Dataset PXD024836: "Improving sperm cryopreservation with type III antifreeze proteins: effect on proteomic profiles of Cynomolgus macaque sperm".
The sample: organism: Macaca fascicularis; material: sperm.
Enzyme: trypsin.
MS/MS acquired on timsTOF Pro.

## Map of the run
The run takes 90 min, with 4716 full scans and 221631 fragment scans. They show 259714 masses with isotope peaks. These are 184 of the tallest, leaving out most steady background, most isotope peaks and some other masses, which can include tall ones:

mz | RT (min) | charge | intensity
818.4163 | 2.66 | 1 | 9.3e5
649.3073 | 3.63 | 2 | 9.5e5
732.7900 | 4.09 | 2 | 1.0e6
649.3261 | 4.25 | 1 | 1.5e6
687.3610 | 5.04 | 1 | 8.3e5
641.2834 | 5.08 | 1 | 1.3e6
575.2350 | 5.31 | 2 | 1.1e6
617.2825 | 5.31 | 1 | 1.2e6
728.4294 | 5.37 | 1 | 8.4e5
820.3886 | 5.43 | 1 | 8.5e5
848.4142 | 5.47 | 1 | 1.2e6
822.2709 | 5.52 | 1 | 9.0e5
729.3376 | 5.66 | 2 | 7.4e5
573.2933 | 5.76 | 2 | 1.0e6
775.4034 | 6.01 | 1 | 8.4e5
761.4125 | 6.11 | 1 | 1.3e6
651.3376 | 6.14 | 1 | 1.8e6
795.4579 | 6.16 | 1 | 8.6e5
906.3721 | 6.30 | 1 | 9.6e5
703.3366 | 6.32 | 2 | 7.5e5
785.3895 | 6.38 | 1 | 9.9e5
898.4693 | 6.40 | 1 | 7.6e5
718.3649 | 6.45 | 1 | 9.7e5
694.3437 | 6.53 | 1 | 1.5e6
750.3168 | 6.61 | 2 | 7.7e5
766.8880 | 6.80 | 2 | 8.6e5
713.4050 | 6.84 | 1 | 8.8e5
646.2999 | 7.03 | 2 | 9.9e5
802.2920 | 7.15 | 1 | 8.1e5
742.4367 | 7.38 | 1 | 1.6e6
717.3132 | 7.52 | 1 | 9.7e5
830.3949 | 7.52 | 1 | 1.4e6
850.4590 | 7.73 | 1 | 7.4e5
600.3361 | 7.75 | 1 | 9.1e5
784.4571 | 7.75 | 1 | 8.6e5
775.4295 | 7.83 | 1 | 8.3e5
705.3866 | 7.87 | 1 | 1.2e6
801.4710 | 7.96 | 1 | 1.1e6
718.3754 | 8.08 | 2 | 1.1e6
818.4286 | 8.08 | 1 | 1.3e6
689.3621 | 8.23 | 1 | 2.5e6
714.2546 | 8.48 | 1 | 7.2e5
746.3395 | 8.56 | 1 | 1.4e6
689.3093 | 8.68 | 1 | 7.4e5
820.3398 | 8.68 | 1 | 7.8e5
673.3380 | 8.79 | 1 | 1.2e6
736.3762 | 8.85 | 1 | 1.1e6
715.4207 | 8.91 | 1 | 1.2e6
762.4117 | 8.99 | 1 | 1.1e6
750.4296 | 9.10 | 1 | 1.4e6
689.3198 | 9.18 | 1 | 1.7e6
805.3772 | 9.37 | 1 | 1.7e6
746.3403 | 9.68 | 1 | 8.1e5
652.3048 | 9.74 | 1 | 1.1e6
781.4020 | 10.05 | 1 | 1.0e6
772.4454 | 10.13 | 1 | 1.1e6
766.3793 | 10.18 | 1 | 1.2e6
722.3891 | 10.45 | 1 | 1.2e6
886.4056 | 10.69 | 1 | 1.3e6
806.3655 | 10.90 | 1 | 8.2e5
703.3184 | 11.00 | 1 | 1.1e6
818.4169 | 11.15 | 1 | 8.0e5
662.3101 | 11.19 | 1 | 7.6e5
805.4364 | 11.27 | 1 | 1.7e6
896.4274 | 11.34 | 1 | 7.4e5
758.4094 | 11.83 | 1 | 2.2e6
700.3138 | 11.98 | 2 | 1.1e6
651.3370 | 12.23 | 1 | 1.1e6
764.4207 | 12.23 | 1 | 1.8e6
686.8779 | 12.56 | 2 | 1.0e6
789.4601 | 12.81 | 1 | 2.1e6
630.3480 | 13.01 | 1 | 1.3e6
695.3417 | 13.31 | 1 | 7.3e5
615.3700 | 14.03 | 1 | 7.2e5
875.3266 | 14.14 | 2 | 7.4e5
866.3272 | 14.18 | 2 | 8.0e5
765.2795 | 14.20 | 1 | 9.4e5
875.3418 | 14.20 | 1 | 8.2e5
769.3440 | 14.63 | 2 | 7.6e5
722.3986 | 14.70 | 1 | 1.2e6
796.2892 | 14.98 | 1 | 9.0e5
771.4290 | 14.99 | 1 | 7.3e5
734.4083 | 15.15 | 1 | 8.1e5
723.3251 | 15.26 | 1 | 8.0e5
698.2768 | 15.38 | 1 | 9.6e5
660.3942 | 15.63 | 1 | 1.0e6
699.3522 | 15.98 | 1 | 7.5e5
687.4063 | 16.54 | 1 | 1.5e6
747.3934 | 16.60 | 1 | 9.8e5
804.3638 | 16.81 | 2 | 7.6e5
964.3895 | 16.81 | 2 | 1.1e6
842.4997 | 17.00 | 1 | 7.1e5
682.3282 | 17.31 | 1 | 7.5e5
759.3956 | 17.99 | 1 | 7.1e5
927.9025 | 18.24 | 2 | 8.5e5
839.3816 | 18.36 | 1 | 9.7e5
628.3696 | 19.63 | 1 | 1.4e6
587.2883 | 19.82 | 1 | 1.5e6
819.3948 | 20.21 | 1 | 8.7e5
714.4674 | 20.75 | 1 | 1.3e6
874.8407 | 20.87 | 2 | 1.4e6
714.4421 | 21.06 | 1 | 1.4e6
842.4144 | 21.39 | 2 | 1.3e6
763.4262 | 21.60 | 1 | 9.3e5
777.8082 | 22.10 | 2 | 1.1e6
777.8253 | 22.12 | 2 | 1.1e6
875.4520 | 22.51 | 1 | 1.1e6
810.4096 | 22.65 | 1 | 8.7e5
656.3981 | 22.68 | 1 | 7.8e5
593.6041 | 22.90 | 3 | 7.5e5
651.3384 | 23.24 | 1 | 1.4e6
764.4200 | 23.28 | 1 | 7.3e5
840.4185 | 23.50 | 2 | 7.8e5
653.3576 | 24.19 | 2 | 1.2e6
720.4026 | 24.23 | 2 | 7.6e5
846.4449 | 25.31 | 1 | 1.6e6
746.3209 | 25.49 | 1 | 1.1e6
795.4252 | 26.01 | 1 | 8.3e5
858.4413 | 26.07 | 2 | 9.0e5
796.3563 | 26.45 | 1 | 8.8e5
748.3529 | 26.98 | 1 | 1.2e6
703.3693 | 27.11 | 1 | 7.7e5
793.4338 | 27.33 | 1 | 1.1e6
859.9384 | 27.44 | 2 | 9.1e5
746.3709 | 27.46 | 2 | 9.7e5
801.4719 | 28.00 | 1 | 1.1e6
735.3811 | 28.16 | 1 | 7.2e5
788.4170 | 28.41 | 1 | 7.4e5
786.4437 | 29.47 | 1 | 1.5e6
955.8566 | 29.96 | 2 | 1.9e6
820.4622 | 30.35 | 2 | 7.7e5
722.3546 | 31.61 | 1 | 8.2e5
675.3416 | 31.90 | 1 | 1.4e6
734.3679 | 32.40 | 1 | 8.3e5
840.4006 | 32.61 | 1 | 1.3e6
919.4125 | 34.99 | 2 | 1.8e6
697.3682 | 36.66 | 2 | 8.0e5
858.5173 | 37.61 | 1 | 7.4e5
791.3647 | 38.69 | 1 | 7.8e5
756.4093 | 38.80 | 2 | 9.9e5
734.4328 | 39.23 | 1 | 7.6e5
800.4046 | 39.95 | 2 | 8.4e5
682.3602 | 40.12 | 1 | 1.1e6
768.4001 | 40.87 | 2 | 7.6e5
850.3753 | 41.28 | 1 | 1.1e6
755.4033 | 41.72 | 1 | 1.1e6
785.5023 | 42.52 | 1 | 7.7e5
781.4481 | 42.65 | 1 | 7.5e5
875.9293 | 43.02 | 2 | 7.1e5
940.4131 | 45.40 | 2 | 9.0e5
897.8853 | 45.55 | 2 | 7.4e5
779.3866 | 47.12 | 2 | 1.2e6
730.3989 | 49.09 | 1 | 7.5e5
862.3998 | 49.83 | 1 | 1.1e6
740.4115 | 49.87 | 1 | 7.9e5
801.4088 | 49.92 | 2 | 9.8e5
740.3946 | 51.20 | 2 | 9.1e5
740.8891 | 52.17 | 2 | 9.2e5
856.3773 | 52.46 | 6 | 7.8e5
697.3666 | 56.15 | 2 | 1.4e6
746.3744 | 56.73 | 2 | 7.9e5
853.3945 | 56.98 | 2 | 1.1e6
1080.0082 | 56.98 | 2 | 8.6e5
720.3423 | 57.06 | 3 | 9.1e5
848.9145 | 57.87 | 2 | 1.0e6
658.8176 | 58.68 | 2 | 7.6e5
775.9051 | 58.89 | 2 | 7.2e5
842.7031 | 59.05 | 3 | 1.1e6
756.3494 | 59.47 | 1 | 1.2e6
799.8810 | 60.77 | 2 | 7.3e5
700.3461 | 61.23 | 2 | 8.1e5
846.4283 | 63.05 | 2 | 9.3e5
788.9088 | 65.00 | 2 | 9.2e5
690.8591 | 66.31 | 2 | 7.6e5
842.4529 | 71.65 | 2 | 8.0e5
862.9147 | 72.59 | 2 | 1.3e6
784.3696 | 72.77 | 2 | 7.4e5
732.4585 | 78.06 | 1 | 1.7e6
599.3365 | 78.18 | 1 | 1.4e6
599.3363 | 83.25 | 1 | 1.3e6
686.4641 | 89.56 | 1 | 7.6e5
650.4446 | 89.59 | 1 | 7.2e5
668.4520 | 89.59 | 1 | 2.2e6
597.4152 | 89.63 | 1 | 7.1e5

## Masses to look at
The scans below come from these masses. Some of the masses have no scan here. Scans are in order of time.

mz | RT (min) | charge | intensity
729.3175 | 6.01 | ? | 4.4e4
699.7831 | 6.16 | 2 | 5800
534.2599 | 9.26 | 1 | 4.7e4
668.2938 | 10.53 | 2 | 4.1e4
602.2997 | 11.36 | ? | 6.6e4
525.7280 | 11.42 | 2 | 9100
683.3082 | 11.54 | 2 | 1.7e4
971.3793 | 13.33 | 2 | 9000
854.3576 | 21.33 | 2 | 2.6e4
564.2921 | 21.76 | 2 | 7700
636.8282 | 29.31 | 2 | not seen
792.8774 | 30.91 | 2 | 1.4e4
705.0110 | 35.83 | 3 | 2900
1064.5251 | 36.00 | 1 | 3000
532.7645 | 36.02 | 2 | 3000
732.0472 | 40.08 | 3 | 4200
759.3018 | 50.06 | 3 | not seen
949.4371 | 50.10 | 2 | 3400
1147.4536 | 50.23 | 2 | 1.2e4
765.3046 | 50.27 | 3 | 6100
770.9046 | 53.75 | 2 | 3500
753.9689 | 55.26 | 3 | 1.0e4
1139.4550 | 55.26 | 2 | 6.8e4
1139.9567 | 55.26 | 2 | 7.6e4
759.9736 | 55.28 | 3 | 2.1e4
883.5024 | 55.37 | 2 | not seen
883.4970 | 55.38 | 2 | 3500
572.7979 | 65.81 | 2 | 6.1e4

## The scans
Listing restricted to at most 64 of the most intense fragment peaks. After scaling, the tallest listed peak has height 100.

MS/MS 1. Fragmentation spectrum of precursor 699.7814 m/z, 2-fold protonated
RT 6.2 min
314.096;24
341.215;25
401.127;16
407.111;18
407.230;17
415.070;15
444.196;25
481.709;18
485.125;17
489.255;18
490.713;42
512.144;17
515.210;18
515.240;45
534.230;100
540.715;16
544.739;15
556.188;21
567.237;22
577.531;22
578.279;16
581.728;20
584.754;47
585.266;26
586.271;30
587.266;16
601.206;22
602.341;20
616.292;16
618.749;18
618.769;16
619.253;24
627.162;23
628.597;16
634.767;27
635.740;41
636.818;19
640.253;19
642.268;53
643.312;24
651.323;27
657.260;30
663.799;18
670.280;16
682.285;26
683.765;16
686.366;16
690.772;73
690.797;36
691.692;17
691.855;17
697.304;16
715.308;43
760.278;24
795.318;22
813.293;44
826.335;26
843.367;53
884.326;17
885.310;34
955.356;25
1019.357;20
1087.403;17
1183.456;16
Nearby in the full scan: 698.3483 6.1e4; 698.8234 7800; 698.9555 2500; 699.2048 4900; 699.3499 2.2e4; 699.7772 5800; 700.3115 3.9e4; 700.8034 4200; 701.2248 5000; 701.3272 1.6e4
Putative peptide: DDTSHQEAAC[Carbamidomethyl]HK 99%
Peak assignments:
m/z 444.196: y3
m/z 515.240: y4
m/z 586.271: y5
m/z 715.308: y6
m/z 843.367: y7
m/z 490.713: y8^2+
m/z 534.230: y9^2+
m/z 584.754: y10^2+
m/z 642.268: y11^2+
m/z 556.188: b5
m/z 813.293: b7
m/z 884.326: b8
m/z 955.356: b9
m/z 697.304: y6-H2O
m/z 826.335: y7-NH3
m/z 481.709: y8-H2O^2+
m/z 314.096: b3-H2O
m/z 401.127: b4-H2O
m/z 690.772: precursor-H2O^2+

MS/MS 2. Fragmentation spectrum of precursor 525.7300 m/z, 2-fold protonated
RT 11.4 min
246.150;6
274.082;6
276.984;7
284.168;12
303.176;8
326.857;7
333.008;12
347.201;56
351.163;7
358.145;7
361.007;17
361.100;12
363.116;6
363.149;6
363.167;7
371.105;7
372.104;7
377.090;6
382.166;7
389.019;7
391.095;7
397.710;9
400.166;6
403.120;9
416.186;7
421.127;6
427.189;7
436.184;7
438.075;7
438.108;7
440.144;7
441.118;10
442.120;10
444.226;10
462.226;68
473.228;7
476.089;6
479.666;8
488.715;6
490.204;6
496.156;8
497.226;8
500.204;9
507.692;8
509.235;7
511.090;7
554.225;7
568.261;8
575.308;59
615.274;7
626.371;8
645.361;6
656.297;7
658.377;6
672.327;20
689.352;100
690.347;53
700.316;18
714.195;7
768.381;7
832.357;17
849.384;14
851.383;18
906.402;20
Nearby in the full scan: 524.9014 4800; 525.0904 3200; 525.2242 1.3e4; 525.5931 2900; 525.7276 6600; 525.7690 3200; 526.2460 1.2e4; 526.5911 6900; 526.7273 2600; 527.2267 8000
Putative peptide: GSGC[Carbamidomethyl]NLDTAR 99%
Peak assignments:
m/z 246.150: y2
m/z 347.201: y3
m/z 462.226: y4
m/z 575.308: y5
m/z 689.352: y6
m/z 849.384: y7
m/z 906.402: y8
m/z 497.226: y9^2+
m/z 672.327: y6-NH3
m/z 832.357: y7-NH3
m/z 416.186: y7-H2O^2+
m/z 488.715: y9-NH3^2+

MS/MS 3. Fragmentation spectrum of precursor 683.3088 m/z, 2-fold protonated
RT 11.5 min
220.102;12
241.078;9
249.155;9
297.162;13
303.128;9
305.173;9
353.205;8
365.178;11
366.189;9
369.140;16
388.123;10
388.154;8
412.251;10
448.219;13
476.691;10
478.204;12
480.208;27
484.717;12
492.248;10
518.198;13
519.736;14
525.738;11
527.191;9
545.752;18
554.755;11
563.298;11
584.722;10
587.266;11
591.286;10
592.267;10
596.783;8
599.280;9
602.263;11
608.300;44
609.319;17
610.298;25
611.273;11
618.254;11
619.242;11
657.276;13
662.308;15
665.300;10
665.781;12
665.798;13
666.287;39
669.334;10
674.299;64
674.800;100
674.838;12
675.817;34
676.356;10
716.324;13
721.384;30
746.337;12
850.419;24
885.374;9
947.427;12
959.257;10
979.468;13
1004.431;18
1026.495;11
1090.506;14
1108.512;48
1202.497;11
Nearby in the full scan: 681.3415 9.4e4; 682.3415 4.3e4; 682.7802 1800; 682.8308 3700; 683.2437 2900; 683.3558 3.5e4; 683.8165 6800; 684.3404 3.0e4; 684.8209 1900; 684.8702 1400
Putative peptide: EQEEELKDMSK 99%
Peak assignments:
m/z 365.178: y3
m/z 480.208: y4
m/z 608.300: y5
m/z 721.384: y6
m/z 850.419: y7
m/z 979.468: y8
m/z 1108.512: y9
m/z 554.755: y9^2+
m/z 1090.506: y9-H2O
m/z 545.752: y9-H2O^2+
m/z 241.078: b2-NH3
m/z 369.140: b3-H2O
m/z 674.299: precursor-H2O^2+
m/z 674.800: precursor-NH3^2+

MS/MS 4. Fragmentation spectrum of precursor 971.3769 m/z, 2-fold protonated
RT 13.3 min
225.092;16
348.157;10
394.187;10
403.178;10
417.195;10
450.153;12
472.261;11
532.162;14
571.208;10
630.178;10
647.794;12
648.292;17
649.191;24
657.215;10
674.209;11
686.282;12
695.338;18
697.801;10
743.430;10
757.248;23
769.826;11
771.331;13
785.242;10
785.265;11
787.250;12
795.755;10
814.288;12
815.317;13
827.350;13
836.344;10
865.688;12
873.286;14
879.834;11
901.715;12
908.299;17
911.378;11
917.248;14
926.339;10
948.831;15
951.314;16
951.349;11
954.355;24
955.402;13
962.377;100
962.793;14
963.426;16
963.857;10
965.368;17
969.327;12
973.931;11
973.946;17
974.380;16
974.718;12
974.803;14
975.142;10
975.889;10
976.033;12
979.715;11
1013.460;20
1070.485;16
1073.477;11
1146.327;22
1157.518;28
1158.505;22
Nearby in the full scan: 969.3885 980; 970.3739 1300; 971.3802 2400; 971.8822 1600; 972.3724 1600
Putative peptide: EC[Carbamidomethyl]DQDHSGTLNSYEMR 90%
Peak assignments:
m/z 1013.460: y8
m/z 1070.485: y9
m/z 1157.518: y10
m/z 647.794: y11^2+
m/z 785.242: b6
m/z 417.195: y3-H2O
m/z 630.178: b5-H2O
m/z 757.248: a6
m/z 962.377: precursor-H2O^2+
m/z 648.292: y11^2+ 13C

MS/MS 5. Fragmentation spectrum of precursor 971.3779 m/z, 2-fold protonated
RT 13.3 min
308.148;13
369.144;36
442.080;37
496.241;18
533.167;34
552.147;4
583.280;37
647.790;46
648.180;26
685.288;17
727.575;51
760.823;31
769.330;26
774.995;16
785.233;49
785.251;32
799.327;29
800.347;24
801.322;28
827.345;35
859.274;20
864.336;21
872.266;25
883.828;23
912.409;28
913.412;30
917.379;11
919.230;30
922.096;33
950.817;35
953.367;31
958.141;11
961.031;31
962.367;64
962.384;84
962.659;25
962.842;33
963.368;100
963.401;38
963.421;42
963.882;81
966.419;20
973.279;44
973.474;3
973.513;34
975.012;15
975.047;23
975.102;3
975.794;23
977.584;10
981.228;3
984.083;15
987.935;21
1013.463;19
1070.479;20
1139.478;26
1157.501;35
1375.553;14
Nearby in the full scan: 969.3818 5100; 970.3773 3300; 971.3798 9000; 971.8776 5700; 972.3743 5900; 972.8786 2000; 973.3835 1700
Same precursor as scan 4 and at about the same time. The peaks in common include that scan's b6, y8, y9, y10 and y11^2+.
Putative peptide: EC[Carbamidomethyl]DQDHSGTLNSYEMR 99%
Peak assignments:
m/z 685.288: y5
m/z 799.327: y6
m/z 912.409: y7
m/z 1013.463: y8
m/z 1070.479: y9
m/z 1157.501: y10
m/z 647.790: y11^2+
m/z 769.330: y13^2+
m/z 533.167: b4
m/z 648.180: b5
m/z 785.251: b6
m/z 872.266: b7
m/z 760.823: y13-NH3^2+
m/z 962.384: precursor-H2O^2+
m/z 913.412: y7 13C

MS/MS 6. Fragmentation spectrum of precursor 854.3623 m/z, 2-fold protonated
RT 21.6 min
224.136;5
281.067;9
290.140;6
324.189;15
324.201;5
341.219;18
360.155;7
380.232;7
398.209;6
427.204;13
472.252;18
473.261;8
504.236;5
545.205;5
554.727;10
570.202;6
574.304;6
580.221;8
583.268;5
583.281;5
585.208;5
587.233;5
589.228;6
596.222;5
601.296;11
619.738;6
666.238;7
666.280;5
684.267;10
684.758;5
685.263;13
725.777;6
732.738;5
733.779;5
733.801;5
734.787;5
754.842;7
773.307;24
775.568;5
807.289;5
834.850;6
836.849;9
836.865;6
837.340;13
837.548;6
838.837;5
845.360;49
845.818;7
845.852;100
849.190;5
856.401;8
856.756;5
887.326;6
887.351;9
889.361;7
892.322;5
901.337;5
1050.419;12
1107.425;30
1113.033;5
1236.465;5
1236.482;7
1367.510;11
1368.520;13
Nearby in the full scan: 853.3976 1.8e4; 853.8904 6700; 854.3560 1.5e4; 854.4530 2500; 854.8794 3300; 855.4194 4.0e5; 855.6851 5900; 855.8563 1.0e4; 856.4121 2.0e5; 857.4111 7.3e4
Putative peptide: QLVMEGYNWC[Carbamidomethyl]HDR 99%
Peak assignments:
m/z 427.204: y3
m/z 587.233: y4
m/z 773.307: y5
m/z 887.351: y6
m/z 1050.419: y7
m/z 1107.425: y8
m/z 1236.482: y9
m/z 1367.510: y10
m/z 684.267: y10^2+
m/z 733.801: y11^2+
m/z 341.219: b3
m/z 472.252: b4
m/z 601.296: b5
m/z 570.202: y4-NH3
m/z 224.136: b2-H2O
m/z 324.189: b3-NH3
m/z 583.281: b5-H2O
m/z 845.360: precursor-H2O^2+
m/z 845.852: precursor-NH3^2+
m/z 360.155: int VME
m/z 1368.520: y10 13C

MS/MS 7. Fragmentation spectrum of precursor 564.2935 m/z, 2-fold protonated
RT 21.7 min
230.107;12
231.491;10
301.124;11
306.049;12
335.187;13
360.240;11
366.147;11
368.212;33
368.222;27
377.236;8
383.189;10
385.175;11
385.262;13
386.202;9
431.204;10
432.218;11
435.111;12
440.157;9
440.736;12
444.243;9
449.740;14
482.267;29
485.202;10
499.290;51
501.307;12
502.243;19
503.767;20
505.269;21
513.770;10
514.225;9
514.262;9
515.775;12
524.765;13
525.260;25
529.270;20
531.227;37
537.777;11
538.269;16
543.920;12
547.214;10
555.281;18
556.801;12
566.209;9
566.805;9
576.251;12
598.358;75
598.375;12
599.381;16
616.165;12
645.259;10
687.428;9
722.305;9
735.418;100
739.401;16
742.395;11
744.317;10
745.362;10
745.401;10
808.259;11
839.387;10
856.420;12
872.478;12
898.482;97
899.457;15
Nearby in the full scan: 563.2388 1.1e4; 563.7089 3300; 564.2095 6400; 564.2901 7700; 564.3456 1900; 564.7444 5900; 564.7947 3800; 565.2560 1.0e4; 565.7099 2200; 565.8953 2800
Putative peptide: TQYHVNPLR 99%
Peak assignments:
m/z 385.262: y3
m/z 499.290: y4
m/z 598.375: y5
m/z 735.418: y6
m/z 368.212: y6^2+
m/z 898.482: y7
m/z 449.740: y7^2+
m/z 513.770: y8^2+
m/z 230.107: b2
m/z 368.222: y3-NH3
m/z 482.267: y4-NH3
m/z 505.269: y8-NH3^2+
m/z 555.281: precursor-H2O^2+

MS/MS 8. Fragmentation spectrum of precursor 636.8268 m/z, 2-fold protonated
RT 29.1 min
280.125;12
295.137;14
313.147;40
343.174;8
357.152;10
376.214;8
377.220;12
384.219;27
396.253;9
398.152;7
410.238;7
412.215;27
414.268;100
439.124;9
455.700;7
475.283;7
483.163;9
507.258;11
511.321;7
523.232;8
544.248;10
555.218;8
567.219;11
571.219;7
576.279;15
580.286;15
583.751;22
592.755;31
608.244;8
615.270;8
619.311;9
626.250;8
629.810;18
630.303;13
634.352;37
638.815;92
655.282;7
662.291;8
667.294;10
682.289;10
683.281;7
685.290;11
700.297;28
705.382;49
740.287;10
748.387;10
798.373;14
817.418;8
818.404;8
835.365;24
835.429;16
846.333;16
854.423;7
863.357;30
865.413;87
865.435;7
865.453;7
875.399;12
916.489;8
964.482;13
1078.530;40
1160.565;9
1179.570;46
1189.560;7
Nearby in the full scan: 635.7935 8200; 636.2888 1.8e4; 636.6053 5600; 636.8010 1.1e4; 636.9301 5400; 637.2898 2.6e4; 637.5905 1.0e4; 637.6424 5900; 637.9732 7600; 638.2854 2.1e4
Putative peptide: LGGE[Dehydrated]VSC[Carbamidomethyl]LVAGTK 30%; else anything else 70%
Peak assignments:
m/z 376.214: y4
m/z 475.283: y5
m/z 835.429: y8
m/z 580.286: y12^2+
m/z 685.290: b7
m/z 798.373: b8
m/z 817.418: y8-H2O
m/z 818.404: y8-NH3
m/z 916.489: y9-H2O

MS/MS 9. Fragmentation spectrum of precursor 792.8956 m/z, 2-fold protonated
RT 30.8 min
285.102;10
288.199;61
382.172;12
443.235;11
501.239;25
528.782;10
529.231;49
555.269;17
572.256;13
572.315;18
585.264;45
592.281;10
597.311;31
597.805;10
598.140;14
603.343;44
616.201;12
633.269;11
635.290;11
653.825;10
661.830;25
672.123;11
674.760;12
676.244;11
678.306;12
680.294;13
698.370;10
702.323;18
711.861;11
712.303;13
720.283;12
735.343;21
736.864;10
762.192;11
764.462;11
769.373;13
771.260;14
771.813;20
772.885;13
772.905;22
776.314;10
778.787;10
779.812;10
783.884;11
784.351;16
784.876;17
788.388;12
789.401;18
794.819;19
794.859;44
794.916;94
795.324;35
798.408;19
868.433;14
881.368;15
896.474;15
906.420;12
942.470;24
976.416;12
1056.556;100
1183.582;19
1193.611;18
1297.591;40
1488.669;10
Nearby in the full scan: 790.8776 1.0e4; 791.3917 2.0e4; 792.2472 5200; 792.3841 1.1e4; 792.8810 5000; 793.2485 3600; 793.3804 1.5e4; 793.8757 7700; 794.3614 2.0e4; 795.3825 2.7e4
Putative peptide: YVEHPQIDSLDLR 90%
Peak assignments:
m/z 288.199: y2
m/z 603.343: y5
m/z 1056.556: y9
m/z 528.782: y9^2+
m/z 1193.611: y10
m/z 597.311: y10^2+
m/z 661.830: y11^2+
m/z 529.231: b4
m/z 1297.591: b11
m/z 942.470: y8-NH3
m/z 501.239: a4
m/z 783.884: precursor-H2O^2+

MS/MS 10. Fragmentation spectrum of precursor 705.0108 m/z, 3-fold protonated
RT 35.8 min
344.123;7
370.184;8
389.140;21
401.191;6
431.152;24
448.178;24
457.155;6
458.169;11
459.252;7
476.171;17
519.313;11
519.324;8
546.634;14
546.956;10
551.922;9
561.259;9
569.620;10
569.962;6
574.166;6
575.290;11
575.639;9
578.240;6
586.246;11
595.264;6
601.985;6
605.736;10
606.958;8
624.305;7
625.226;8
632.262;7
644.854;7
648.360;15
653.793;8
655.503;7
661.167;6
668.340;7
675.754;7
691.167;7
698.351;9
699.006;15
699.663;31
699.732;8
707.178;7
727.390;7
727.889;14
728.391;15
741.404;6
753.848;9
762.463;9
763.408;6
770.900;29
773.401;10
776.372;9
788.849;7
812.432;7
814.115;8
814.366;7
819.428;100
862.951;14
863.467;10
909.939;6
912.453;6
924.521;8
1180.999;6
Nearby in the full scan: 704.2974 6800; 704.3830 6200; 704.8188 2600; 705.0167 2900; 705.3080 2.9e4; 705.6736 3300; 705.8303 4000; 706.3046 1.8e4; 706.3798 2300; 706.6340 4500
Putative peptide: [Glu->pyro-Glu]-EYNSPSFRPEYIEFKPK 35%; else anything else 65%
Peak assignments:
m/z 519.324: y4
m/z 648.360: y5
m/z 924.521: y7
m/z 727.390: y11^2+
m/z 770.900: y12^2+
m/z 819.428: y13^2+
m/z 862.951: y14^2+
m/z 389.140: b3
m/z 476.171: b4
m/z 595.264: b10^2+
m/z 644.854: y10-H2O^2+
m/z 458.169: b4-H2O
m/z 586.246: b10-H2O^2+
m/z 788.849: b13-H2O^2+
m/z 448.178: a4
m/z 699.006: precursor-H2O^3+

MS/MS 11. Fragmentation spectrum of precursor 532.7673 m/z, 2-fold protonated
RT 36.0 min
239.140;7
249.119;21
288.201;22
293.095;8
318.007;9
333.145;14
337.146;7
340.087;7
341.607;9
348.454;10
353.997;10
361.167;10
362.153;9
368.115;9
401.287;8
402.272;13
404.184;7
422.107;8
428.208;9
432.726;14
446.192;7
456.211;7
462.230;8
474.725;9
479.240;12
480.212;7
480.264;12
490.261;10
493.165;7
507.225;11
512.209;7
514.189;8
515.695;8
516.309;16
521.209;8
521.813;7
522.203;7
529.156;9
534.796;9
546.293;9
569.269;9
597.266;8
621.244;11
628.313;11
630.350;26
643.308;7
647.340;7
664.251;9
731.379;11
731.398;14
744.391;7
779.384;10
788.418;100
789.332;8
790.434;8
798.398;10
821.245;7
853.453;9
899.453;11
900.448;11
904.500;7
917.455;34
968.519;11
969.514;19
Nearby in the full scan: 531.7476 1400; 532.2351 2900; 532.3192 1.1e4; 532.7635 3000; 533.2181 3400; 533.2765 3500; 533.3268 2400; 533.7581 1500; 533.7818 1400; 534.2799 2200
Putative peptide: FEGTNDILR 99%
Peak assignments:
m/z 288.201: y2
m/z 401.287: y3
m/z 516.309: y4
m/z 630.350: y5
m/z 731.398: y6
m/z 788.418: y7
m/z 917.455: y8
m/z 664.251: b6
m/z 899.453: y8-H2O
m/z 249.119: a2
m/z 900.448: y8-H2O 13C

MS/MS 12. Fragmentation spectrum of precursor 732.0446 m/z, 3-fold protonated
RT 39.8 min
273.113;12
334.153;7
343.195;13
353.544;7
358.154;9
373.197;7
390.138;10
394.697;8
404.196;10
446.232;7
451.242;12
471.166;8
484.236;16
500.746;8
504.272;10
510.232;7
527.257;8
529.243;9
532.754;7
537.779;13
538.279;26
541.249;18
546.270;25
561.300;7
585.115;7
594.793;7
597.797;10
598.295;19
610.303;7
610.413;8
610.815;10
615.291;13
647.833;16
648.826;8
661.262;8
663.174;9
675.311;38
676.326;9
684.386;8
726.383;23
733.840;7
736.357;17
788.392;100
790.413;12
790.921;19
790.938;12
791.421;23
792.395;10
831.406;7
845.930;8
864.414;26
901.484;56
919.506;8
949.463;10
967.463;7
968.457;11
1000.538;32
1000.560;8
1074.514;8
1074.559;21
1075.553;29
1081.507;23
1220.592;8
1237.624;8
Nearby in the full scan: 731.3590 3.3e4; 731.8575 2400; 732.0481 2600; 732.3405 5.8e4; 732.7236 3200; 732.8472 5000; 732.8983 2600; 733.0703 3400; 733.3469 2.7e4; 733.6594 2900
Putative peptide: EEVKEPPGTNIVILEYAHR 99%
Peak assignments:
m/z 546.270: y4
m/z 675.311: y5
m/z 788.392: y6
m/z 394.697: y6^2+
m/z 901.484: y7
m/z 451.242: y7^2+
m/z 1000.560: y8
m/z 790.413: y14^2+
m/z 358.154: b3
m/z 615.291: b5
m/z 967.463: b9
m/z 484.236: b9^2+
m/z 1081.507: b10
m/z 541.249: b10^2+
m/z 597.797: b11^2+
m/z 529.243: y4-NH3
m/z 845.930: y15-H2O^2+
m/z 949.463: b9-H2O
m/z 726.383: precursor-NH3^3+
m/z 790.921: y14^2+ 13C
m/z 791.421: y14^2+ 13C2

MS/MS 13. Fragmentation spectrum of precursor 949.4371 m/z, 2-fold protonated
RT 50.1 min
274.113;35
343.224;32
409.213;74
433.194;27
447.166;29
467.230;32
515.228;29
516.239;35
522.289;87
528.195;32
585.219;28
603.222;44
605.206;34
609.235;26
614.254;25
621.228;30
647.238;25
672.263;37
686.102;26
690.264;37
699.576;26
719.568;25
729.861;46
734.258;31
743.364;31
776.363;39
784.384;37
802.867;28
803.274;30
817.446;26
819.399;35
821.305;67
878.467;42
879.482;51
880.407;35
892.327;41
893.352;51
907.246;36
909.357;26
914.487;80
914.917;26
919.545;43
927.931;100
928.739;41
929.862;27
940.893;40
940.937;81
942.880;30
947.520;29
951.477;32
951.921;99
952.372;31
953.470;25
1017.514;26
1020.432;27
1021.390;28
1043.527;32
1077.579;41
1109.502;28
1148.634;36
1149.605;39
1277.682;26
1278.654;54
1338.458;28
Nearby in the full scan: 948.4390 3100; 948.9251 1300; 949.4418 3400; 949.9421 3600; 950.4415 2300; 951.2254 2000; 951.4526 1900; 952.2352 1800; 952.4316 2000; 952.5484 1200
Putative peptide: MSWSEEAAQNAK[Carbamyl]IFSR 40%; else anything else 60%
Peak assignments:
m/z 409.213: y3
m/z 522.289: y4
m/z 878.467: y7
m/z 1077.579: y9
m/z 1148.634: y10
m/z 1277.682: y11
m/z 621.228: b5
m/z 821.305: b7
m/z 892.327: b8
m/z 603.222: b5-H2O
m/z 940.937: precursor-NH3^2+

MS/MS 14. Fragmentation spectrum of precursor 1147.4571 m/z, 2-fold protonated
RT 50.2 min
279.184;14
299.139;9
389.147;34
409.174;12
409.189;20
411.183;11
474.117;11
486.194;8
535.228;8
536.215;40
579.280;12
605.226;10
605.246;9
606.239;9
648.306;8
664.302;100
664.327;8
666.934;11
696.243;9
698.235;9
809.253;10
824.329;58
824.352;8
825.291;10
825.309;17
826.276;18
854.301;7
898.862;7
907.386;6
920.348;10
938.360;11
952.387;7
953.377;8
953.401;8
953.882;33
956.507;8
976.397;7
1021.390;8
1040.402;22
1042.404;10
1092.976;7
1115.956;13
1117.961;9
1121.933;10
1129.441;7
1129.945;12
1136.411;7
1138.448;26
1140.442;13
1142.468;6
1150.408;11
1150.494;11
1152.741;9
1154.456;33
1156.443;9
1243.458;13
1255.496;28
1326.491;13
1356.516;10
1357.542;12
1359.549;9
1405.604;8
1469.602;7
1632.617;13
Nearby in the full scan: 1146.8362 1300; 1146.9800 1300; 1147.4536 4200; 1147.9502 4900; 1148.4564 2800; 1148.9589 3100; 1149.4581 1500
Putative peptide: DC[Carbamidomethyl]IFC[Carbamidomethyl]ELTDSTQC[Carbamidomethyl]PGTSM[Oxidation]R 99%
Peak assignments:
m/z 409.189: y3
m/z 664.302: y6
m/z 824.329: y7
m/z 952.387: y8
m/z 1255.496: y11
m/z 1469.602: y13
m/z 953.401: y16^2+
m/z 389.147: b3
m/z 536.215: b4
m/z 696.243: b5
m/z 825.291: b6
m/z 938.360: b7
m/z 1154.456: b9
m/z 920.348: b7-H2O
m/z 1021.390: b8-H2O
m/z 1136.411: b9-H2O
m/z 1138.448: precursor-H2O^2+

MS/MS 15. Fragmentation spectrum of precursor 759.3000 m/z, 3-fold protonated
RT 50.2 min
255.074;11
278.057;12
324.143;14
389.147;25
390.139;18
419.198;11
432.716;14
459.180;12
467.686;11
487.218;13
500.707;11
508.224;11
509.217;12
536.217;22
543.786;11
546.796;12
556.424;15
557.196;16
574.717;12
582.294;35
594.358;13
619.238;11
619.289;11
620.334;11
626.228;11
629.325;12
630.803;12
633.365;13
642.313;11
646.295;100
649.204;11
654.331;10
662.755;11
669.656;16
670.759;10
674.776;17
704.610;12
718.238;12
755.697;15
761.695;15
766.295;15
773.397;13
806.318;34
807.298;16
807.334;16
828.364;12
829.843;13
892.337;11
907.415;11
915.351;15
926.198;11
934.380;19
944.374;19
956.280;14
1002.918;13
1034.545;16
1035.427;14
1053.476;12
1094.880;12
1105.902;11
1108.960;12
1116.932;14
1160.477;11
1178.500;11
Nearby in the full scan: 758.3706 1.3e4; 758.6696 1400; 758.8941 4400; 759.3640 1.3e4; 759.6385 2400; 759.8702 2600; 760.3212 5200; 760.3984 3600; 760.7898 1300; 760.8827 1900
Putative peptide: DC[Carbamidomethyl]IFC[Carbamidomethyl]ELTDSTQC[Carbamidomethyl]PGT[Dehydrated]SM[Oxidation]R 20%; else DC[Carbamidomethyl]IFC[Carbamidomethyl]ELTDSTQC[Carbamidomethyl]PGTS[Dehydrated]M[Oxidation]R 15%; else anything else 65%
Peak assignments, taking the likeliest candidate:
m/z 646.295: y6
m/z 806.318: y7
m/z 934.380: y8
m/z 467.686: y8^2+
m/z 1035.427: y9
m/z 619.238: y11^2+
m/z 944.374: y16^2+
m/z 389.147: b3
m/z 536.217: b4
m/z 582.294: y6-CH4SO
m/z 459.180: y8-NH3^2+
m/z 509.217: y9-H2O^2+
m/z 390.139: int TQC[Carbamidomethyl]

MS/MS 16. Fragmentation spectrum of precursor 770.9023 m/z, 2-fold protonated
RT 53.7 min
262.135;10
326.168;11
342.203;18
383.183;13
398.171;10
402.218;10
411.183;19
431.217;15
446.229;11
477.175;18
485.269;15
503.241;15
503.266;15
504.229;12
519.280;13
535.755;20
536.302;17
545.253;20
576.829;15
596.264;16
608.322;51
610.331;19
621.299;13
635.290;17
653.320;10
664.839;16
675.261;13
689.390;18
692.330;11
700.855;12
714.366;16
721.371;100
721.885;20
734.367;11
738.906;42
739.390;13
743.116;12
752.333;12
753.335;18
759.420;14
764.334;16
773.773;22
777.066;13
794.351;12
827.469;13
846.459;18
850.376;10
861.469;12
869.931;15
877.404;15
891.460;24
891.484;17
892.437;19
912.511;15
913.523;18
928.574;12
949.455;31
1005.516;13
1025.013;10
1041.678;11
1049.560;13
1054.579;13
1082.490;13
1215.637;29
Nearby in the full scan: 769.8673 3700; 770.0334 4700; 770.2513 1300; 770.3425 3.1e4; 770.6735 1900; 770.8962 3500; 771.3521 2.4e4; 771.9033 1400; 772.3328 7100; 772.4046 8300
Putative peptide: VPEPINLQWVM[Oxidation]AK 90%
Peak assignments:
m/z 891.460: y7
m/z 446.229: y7^2+
m/z 1005.516: y8
m/z 503.266: y8^2+
m/z 1215.637: y10
m/z 608.322: y10^2+
m/z 721.371: y12^2+
m/z 326.168: b3
m/z 536.302: b5
m/z 891.484: b8
m/z 827.469: y7-CH4SO
m/z 738.906: precursor-CH4SO^2+

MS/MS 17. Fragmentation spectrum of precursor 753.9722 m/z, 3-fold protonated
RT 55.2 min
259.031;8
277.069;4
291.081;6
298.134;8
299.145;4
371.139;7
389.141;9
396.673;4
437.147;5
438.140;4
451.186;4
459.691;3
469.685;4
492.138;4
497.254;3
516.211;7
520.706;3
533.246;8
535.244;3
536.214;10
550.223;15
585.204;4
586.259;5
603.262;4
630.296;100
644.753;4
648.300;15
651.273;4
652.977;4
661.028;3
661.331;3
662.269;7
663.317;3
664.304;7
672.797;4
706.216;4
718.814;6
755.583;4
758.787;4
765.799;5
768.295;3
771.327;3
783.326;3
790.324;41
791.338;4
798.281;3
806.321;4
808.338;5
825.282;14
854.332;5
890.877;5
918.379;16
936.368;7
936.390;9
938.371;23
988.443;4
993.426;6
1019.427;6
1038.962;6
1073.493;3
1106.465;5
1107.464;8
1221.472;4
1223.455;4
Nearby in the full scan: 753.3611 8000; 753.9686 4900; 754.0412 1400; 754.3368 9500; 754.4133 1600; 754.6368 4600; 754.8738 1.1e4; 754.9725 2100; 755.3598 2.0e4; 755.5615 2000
Compared with scan 14, this peptide measures about 34.00 Da lighter. Shared peaks include scan 14's b3, b4, b6 and b7. Shifted by that mass, divided by the ion's charge: scan 14's y6 to 630.296, y7 to 790.324, y8 to 918.379, y11 to 1221.472, y16^2+ to 936.390.
Putative peptide: DC[Carbamidomethyl]IFC[Carbamidomethyl]ELTDSTQC[Carbamidomethyl]PGT[Dehydrated]SMR 50%; else DC[Carbamidomethyl]IFC[Carbamidomethyl]ELTDSTQC[Carbamidomethyl]PGTS[Dehydrated]MR 35%; else anything else 15%
Peak assignments, taking the likeliest candidate:
m/z 533.246: y5
m/z 630.296: y6
m/z 790.324: y7
m/z 918.379: y8
m/z 459.691: y8^2+
m/z 1019.427: y9
m/z 1106.465: y10
m/z 1221.472: y11
m/z 936.390: y16^2+
m/z 389.141: b3
m/z 536.214: b4
m/z 825.282: b6
m/z 938.371: b7
m/z 516.211: y5-NH3
m/z 451.186: y8-NH3^2+
m/z 854.332: y15-NH3^2+
m/z 371.139: b3-H2O
m/z 1223.455: b10-H2O
m/z 437.147: int FC[Carbamidomethyl]E
m/z 550.223: int IFC[Carbamidomethyl]E

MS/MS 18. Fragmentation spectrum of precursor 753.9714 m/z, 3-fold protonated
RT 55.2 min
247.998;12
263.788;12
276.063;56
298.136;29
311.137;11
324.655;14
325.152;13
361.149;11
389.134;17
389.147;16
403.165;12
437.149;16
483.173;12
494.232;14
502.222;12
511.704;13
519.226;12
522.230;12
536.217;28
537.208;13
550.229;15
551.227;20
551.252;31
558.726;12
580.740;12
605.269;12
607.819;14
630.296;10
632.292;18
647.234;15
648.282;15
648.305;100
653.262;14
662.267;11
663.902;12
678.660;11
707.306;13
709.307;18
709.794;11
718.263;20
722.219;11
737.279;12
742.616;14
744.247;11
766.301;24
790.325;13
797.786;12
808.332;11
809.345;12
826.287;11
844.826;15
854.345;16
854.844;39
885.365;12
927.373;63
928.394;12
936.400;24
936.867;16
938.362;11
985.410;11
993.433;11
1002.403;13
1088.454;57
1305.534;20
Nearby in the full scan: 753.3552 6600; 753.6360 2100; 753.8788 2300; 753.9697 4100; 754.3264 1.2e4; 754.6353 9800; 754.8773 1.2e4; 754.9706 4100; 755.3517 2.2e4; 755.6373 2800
Putative peptide: DC[Carbamidomethyl]IFC[Carbamidomethyl]ELTDST[Dehydrated]QC[Carbamidomethyl]PGTSMR 35%; else DC[Carbamidomethyl]IFC[Carbamidomethyl]ELT[Dehydrated]DSTQC[Carbamidomethyl]PGTSMR 20%; else DC[Carbamidomethyl]IFC[Carbamidomethyl]ELTDS[Dehydrated]TQC[Carbamidomethyl]PGTSMR 20%; else DC[Carbamidomethyl]IFC[Carbamidomethyl]ELTD[Dehydrated]STQC[Carbamidomethyl]PGTSMR 15%
Peak assignments, taking the likeliest candidate:
m/z 494.232: y4
m/z 551.252: y5
m/z 648.305: y6
m/z 324.655: y6^2+
m/z 808.332: y7
m/z 936.400: y8
m/z 276.063: b2
m/z 389.147: b3
m/z 536.217: b4
m/z 938.362: b7
m/z 630.296: y6-H2O
m/z 790.325: y7-H2O
m/z 1002.403: y9-NH3
m/z 1088.454: y10-H2O
m/z 653.262: y12-NH3^2+
m/z 709.307: y13-H2O^2+
m/z 709.794: y13-NH3^2+
m/z 854.345: y15-NH3^2+
m/z 927.373: y16-H2O^2+
m/z 361.149: a3
m/z 550.229: int IFC[Carbamidomethyl]E

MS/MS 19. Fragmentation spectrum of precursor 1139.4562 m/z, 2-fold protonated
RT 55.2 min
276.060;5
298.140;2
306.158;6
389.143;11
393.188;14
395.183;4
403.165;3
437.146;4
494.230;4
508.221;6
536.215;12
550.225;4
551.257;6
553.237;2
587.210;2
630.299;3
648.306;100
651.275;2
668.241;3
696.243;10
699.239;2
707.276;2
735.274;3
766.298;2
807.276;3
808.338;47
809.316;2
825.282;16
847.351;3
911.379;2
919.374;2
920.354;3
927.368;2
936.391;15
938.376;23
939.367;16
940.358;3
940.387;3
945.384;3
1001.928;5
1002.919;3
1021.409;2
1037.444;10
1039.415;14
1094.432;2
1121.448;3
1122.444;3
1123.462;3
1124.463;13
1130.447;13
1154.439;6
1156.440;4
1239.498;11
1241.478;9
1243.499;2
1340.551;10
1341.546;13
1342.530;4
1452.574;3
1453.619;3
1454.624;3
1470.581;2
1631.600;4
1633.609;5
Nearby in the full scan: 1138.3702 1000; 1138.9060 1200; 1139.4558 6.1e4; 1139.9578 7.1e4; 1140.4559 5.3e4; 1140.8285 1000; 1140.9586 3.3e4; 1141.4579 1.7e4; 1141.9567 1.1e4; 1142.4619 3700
Compared with scan 14, the neutral mass is about 16.00 Da lighter. The peaks in common include that scan's b3, b4, b5, b6, b7 and b9. Moved by the same mass: that scan's y3 to 393.188, y6 to 648.306, y7 to 808.338, y8 to 936.391, y11 to 1239.498.
Putative peptide: DC[Carbamidomethyl]IFC[Carbamidomethyl]ELTDSTQC[Carbamidomethyl]PGTSMR 99%
Peak assignments:
m/z 306.158: y2
m/z 393.188: y3
m/z 494.230: y4
m/z 551.257: y5
m/z 648.306: y6
m/z 808.338: y7
m/z 936.391: y8
m/z 1037.444: y9
m/z 1124.463: y10
m/z 1239.498: y11
m/z 1340.551: y12
m/z 1453.619: y13
m/z 945.384: y16^2+
m/z 1001.928: y17^2+
m/z 276.060: b2
m/z 389.143: b3
m/z 536.215: b4
m/z 696.243: b5
m/z 825.282: b6
m/z 938.376: b7
m/z 1039.415: b8
m/z 1154.439: b9
m/z 1241.478: b10
m/z 1342.530: b11
m/z 1470.581: b12
m/z 630.299: y6-H2O
m/z 919.374: y8-NH3
m/z 807.276: b6-H2O
m/z 920.354: b7-H2O
m/z 1021.409: b8-H2O
m/z 1452.574: b12-H2O
m/z 508.221: a4
m/z 1130.447: precursor-H2O^2+
m/z 437.146: int FC[Carbamidomethyl]E
m/z 550.225: int IFC[Carbamidomethyl]E
m/z 1341.546: y12 13C
m/z 1454.624: y13 13C

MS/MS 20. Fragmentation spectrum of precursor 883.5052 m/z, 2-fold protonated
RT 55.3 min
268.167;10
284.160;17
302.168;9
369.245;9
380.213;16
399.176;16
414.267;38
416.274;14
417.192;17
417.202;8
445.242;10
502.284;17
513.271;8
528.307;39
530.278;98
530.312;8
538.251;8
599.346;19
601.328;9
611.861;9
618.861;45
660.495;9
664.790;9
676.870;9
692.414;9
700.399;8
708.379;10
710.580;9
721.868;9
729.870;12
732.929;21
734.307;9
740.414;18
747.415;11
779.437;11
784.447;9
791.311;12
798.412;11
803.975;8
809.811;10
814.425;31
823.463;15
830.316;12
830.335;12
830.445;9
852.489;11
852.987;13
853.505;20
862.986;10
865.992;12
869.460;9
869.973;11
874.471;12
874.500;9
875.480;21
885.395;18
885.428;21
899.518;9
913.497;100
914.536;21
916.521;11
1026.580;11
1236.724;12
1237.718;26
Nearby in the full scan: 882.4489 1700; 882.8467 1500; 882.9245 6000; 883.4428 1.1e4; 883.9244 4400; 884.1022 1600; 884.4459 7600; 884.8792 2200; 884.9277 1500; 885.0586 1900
Putative peptide: ISTLDPLIVNTANPGIK 90%
Peak assignments:
m/z 414.267: y4
m/z 528.307: y5
m/z 599.346: y6
m/z 700.399: y7
m/z 814.425: y8
m/z 913.497: y9
m/z 1026.580: y10
m/z 1236.724: y12
m/z 618.861: y12^2+
m/z 732.929: y14^2+
m/z 302.168: b3
m/z 530.278: b5
m/z 740.414: b7
m/z 853.505: b8
m/z 284.160: b3-H2O
m/z 502.284: a5
m/z 874.500: precursor-H2O^2+
m/z 417.192: int STLD

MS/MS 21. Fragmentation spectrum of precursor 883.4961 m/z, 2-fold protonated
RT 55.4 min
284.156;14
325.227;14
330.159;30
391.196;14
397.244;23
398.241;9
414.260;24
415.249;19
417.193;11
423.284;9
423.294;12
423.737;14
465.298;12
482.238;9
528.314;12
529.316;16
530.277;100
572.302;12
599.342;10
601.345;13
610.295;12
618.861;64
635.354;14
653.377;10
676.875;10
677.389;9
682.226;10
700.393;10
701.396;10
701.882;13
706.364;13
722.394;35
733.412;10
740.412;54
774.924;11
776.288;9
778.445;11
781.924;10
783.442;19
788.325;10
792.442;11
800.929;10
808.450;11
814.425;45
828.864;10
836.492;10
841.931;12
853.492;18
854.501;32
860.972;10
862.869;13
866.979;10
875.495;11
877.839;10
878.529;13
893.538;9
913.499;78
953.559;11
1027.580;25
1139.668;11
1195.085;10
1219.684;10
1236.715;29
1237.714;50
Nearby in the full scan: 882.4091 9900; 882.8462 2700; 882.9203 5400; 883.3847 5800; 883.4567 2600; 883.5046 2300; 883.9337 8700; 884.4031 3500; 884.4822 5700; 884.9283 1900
Same precursor as scan 20 and at about the same time. Recurring here: scan 20's y4, y5, y6, y7, y8, y9, y12 and y12^2+.
Putative peptide: ISTLDPLIVNTANPGIK 99%
Peak assignments:
m/z 414.260: y4
m/z 528.314: y5
m/z 599.342: y6
m/z 700.393: y7
m/z 814.425: y8
m/z 913.499: y9
m/z 1139.668: y11
m/z 1236.715: y12
m/z 618.861: y12^2+
m/z 783.442: y15^2+
m/z 415.249: b4
m/z 530.277: b5
m/z 740.412: b7
m/z 853.492: b8
m/z 1219.684: y12-NH3
m/z 774.924: y15-NH3^2+
m/z 284.156: b3-H2O
m/z 397.244: b4-H2O
m/z 722.394: b7-H2O
m/z 417.193: int STLD
m/z 423.294: int PLIV

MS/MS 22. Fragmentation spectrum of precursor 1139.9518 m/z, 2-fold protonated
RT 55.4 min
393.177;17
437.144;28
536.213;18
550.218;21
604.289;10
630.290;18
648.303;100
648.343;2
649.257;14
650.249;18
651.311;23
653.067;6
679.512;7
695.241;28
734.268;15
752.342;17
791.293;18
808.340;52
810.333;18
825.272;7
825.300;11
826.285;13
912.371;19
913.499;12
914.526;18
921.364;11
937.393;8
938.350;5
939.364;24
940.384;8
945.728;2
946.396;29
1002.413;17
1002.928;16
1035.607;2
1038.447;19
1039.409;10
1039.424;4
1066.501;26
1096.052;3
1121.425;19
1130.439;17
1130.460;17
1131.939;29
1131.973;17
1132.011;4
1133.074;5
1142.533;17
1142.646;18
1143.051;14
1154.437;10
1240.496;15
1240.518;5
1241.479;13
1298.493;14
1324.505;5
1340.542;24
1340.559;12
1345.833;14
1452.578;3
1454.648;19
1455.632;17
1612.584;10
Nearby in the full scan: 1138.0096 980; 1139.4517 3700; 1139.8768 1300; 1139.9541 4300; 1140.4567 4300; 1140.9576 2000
Relative to scan 19, the neutral mass is about 0.99 Da heavier. Recurring here: scan 19's b4, b6, b8, b9, b10, y6 and y7. Moved by the same mass, divided by the ion's charge: that scan's y8 to 937.393, y9 to 1038.447, y11 to 1240.496, y17^2+ to 1002.413.
Putative peptide: DC[Carbamidomethyl]IFC[Carbamidomethyl]ELTDSTQ[Deamidated]C[Carbamidomethyl]PGTSMR 85%; else DC[Carbamidomethyl]IFC[Carbamidomethyl]ELTDSTQC[Carbamidomethyl]PGTSMR isolated at M+1 15%
Peak assignments, taking the likeliest candidate:
m/z 648.303: y6
m/z 808.340: y7
m/z 937.393: y8
m/z 1038.447: y9
m/z 1240.496: y11
m/z 1454.648: y13
m/z 1002.413: y17^2+
m/z 536.213: b4
m/z 825.300: b6
m/z 1039.424: b8
m/z 1154.437: b9
m/z 1241.479: b10
m/z 1324.505: b11-H2O

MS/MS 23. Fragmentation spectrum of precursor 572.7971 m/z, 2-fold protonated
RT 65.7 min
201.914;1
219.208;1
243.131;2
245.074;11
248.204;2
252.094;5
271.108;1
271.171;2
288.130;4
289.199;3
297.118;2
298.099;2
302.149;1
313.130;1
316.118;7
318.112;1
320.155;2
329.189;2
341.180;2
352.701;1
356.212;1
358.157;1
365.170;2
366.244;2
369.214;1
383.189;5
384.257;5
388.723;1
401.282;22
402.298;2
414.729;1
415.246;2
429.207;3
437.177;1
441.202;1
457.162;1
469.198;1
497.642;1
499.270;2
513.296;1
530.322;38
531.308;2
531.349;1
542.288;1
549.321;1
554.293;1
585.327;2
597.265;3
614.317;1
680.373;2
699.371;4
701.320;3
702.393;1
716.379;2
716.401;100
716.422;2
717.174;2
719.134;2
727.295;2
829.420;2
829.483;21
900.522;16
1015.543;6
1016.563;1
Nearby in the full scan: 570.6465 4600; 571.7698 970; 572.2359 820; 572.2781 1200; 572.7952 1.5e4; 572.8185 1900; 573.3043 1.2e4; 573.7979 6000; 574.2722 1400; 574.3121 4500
Putative peptide: EDAIWELLR 99%
Peak assignments:
m/z 401.282: y3
m/z 530.322: y4
m/z 716.401: y5
m/z 829.483: y6
m/z 415.246: y6^2+
m/z 900.522: y7
m/z 1015.543: y8
m/z 245.074: b2
m/z 271.171: y2-NH3
m/z 384.257: y3-NH3
m/z 513.296: y4-NH3
m/z 699.371: y5-NH3
m/z 499.270: y8-H2O^2+
m/z 298.099: b3-H2O
m/z 597.265: b5-H2O
m/z 243.131: int EL
m/z 356.212: int ELL
m/z 429.207: int IWE
m/z 542.288: int IWEL

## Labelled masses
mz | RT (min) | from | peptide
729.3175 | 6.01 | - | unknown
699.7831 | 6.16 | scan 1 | DDTSHQEAAC[Carbamidomethyl]HK
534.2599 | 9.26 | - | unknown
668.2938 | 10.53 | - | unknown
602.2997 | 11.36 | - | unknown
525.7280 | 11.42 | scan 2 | GSGC[Carbamidomethyl]NLDTAR
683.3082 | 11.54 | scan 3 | EQEEELKDMSK
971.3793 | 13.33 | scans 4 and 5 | EC[Carbamidomethyl]DQDHSGTLNSYEMR
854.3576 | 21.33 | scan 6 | QLVMEGYNWC[Carbamidomethyl]HDR
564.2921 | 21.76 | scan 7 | TQYHVNPLR
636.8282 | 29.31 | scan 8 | LGGE[Dehydrated]VSC[Carbamidomethyl]LVAGTK (only a guess)
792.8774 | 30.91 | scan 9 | YVEHPQIDSLDLR
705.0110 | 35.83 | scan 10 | [Glu->pyro-Glu]-EYNSPSFRPEYIEFKPK (only a guess)
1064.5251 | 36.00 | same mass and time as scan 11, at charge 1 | FEGTNDILR
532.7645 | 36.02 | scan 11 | FEGTNDILR
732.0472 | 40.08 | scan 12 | EEVKEPPGTNIVILEYAHR
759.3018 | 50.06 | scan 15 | DC[Carbamidomethyl]IFC[Carbamidomethyl]ELTDSTQC[Carbamidomethyl]PGT[Dehydrated]SM[Oxidation]R (only a guess)
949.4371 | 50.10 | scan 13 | MSWSEEAAQNAK[Carbamyl]IFSR (only a guess)
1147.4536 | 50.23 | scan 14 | DC[Carbamidomethyl]IFC[Carbamidomethyl]ELTDSTQC[Carbamidomethyl]PGTSM[Oxidation]R
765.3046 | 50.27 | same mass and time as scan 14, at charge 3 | DC[Carbamidomethyl]IFC[Carbamidomethyl]ELTDSTQC[Carbamidomethyl]PGTSM[Oxidation]R
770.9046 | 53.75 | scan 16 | VPEPINLQWVM[Oxidation]AK
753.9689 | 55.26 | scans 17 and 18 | DC[Carbamidomethyl]IFC[Carbamidomethyl]ELTDSTQC[Carbamidomethyl]PGT[Dehydrated]SMR (site uncertain)
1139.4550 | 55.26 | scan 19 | DC[Carbamidomethyl]IFC[Carbamidomethyl]ELTDSTQC[Carbamidomethyl]PGTSMR
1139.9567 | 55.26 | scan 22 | DC[Carbamidomethyl]IFC[Carbamidomethyl]ELTDSTQ[Deamidated]C[Carbamidomethyl]PGTSMR
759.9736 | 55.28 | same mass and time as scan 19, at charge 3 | DC[Carbamidomethyl]IFC[Carbamidomethyl]ELTDSTQC[Carbamidomethyl]PGTSMR
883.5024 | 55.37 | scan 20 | ISTLDPLIVNTANPGIK
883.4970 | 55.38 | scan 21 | ISTLDPLIVNTANPGIK
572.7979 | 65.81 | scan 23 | EDAIWELLR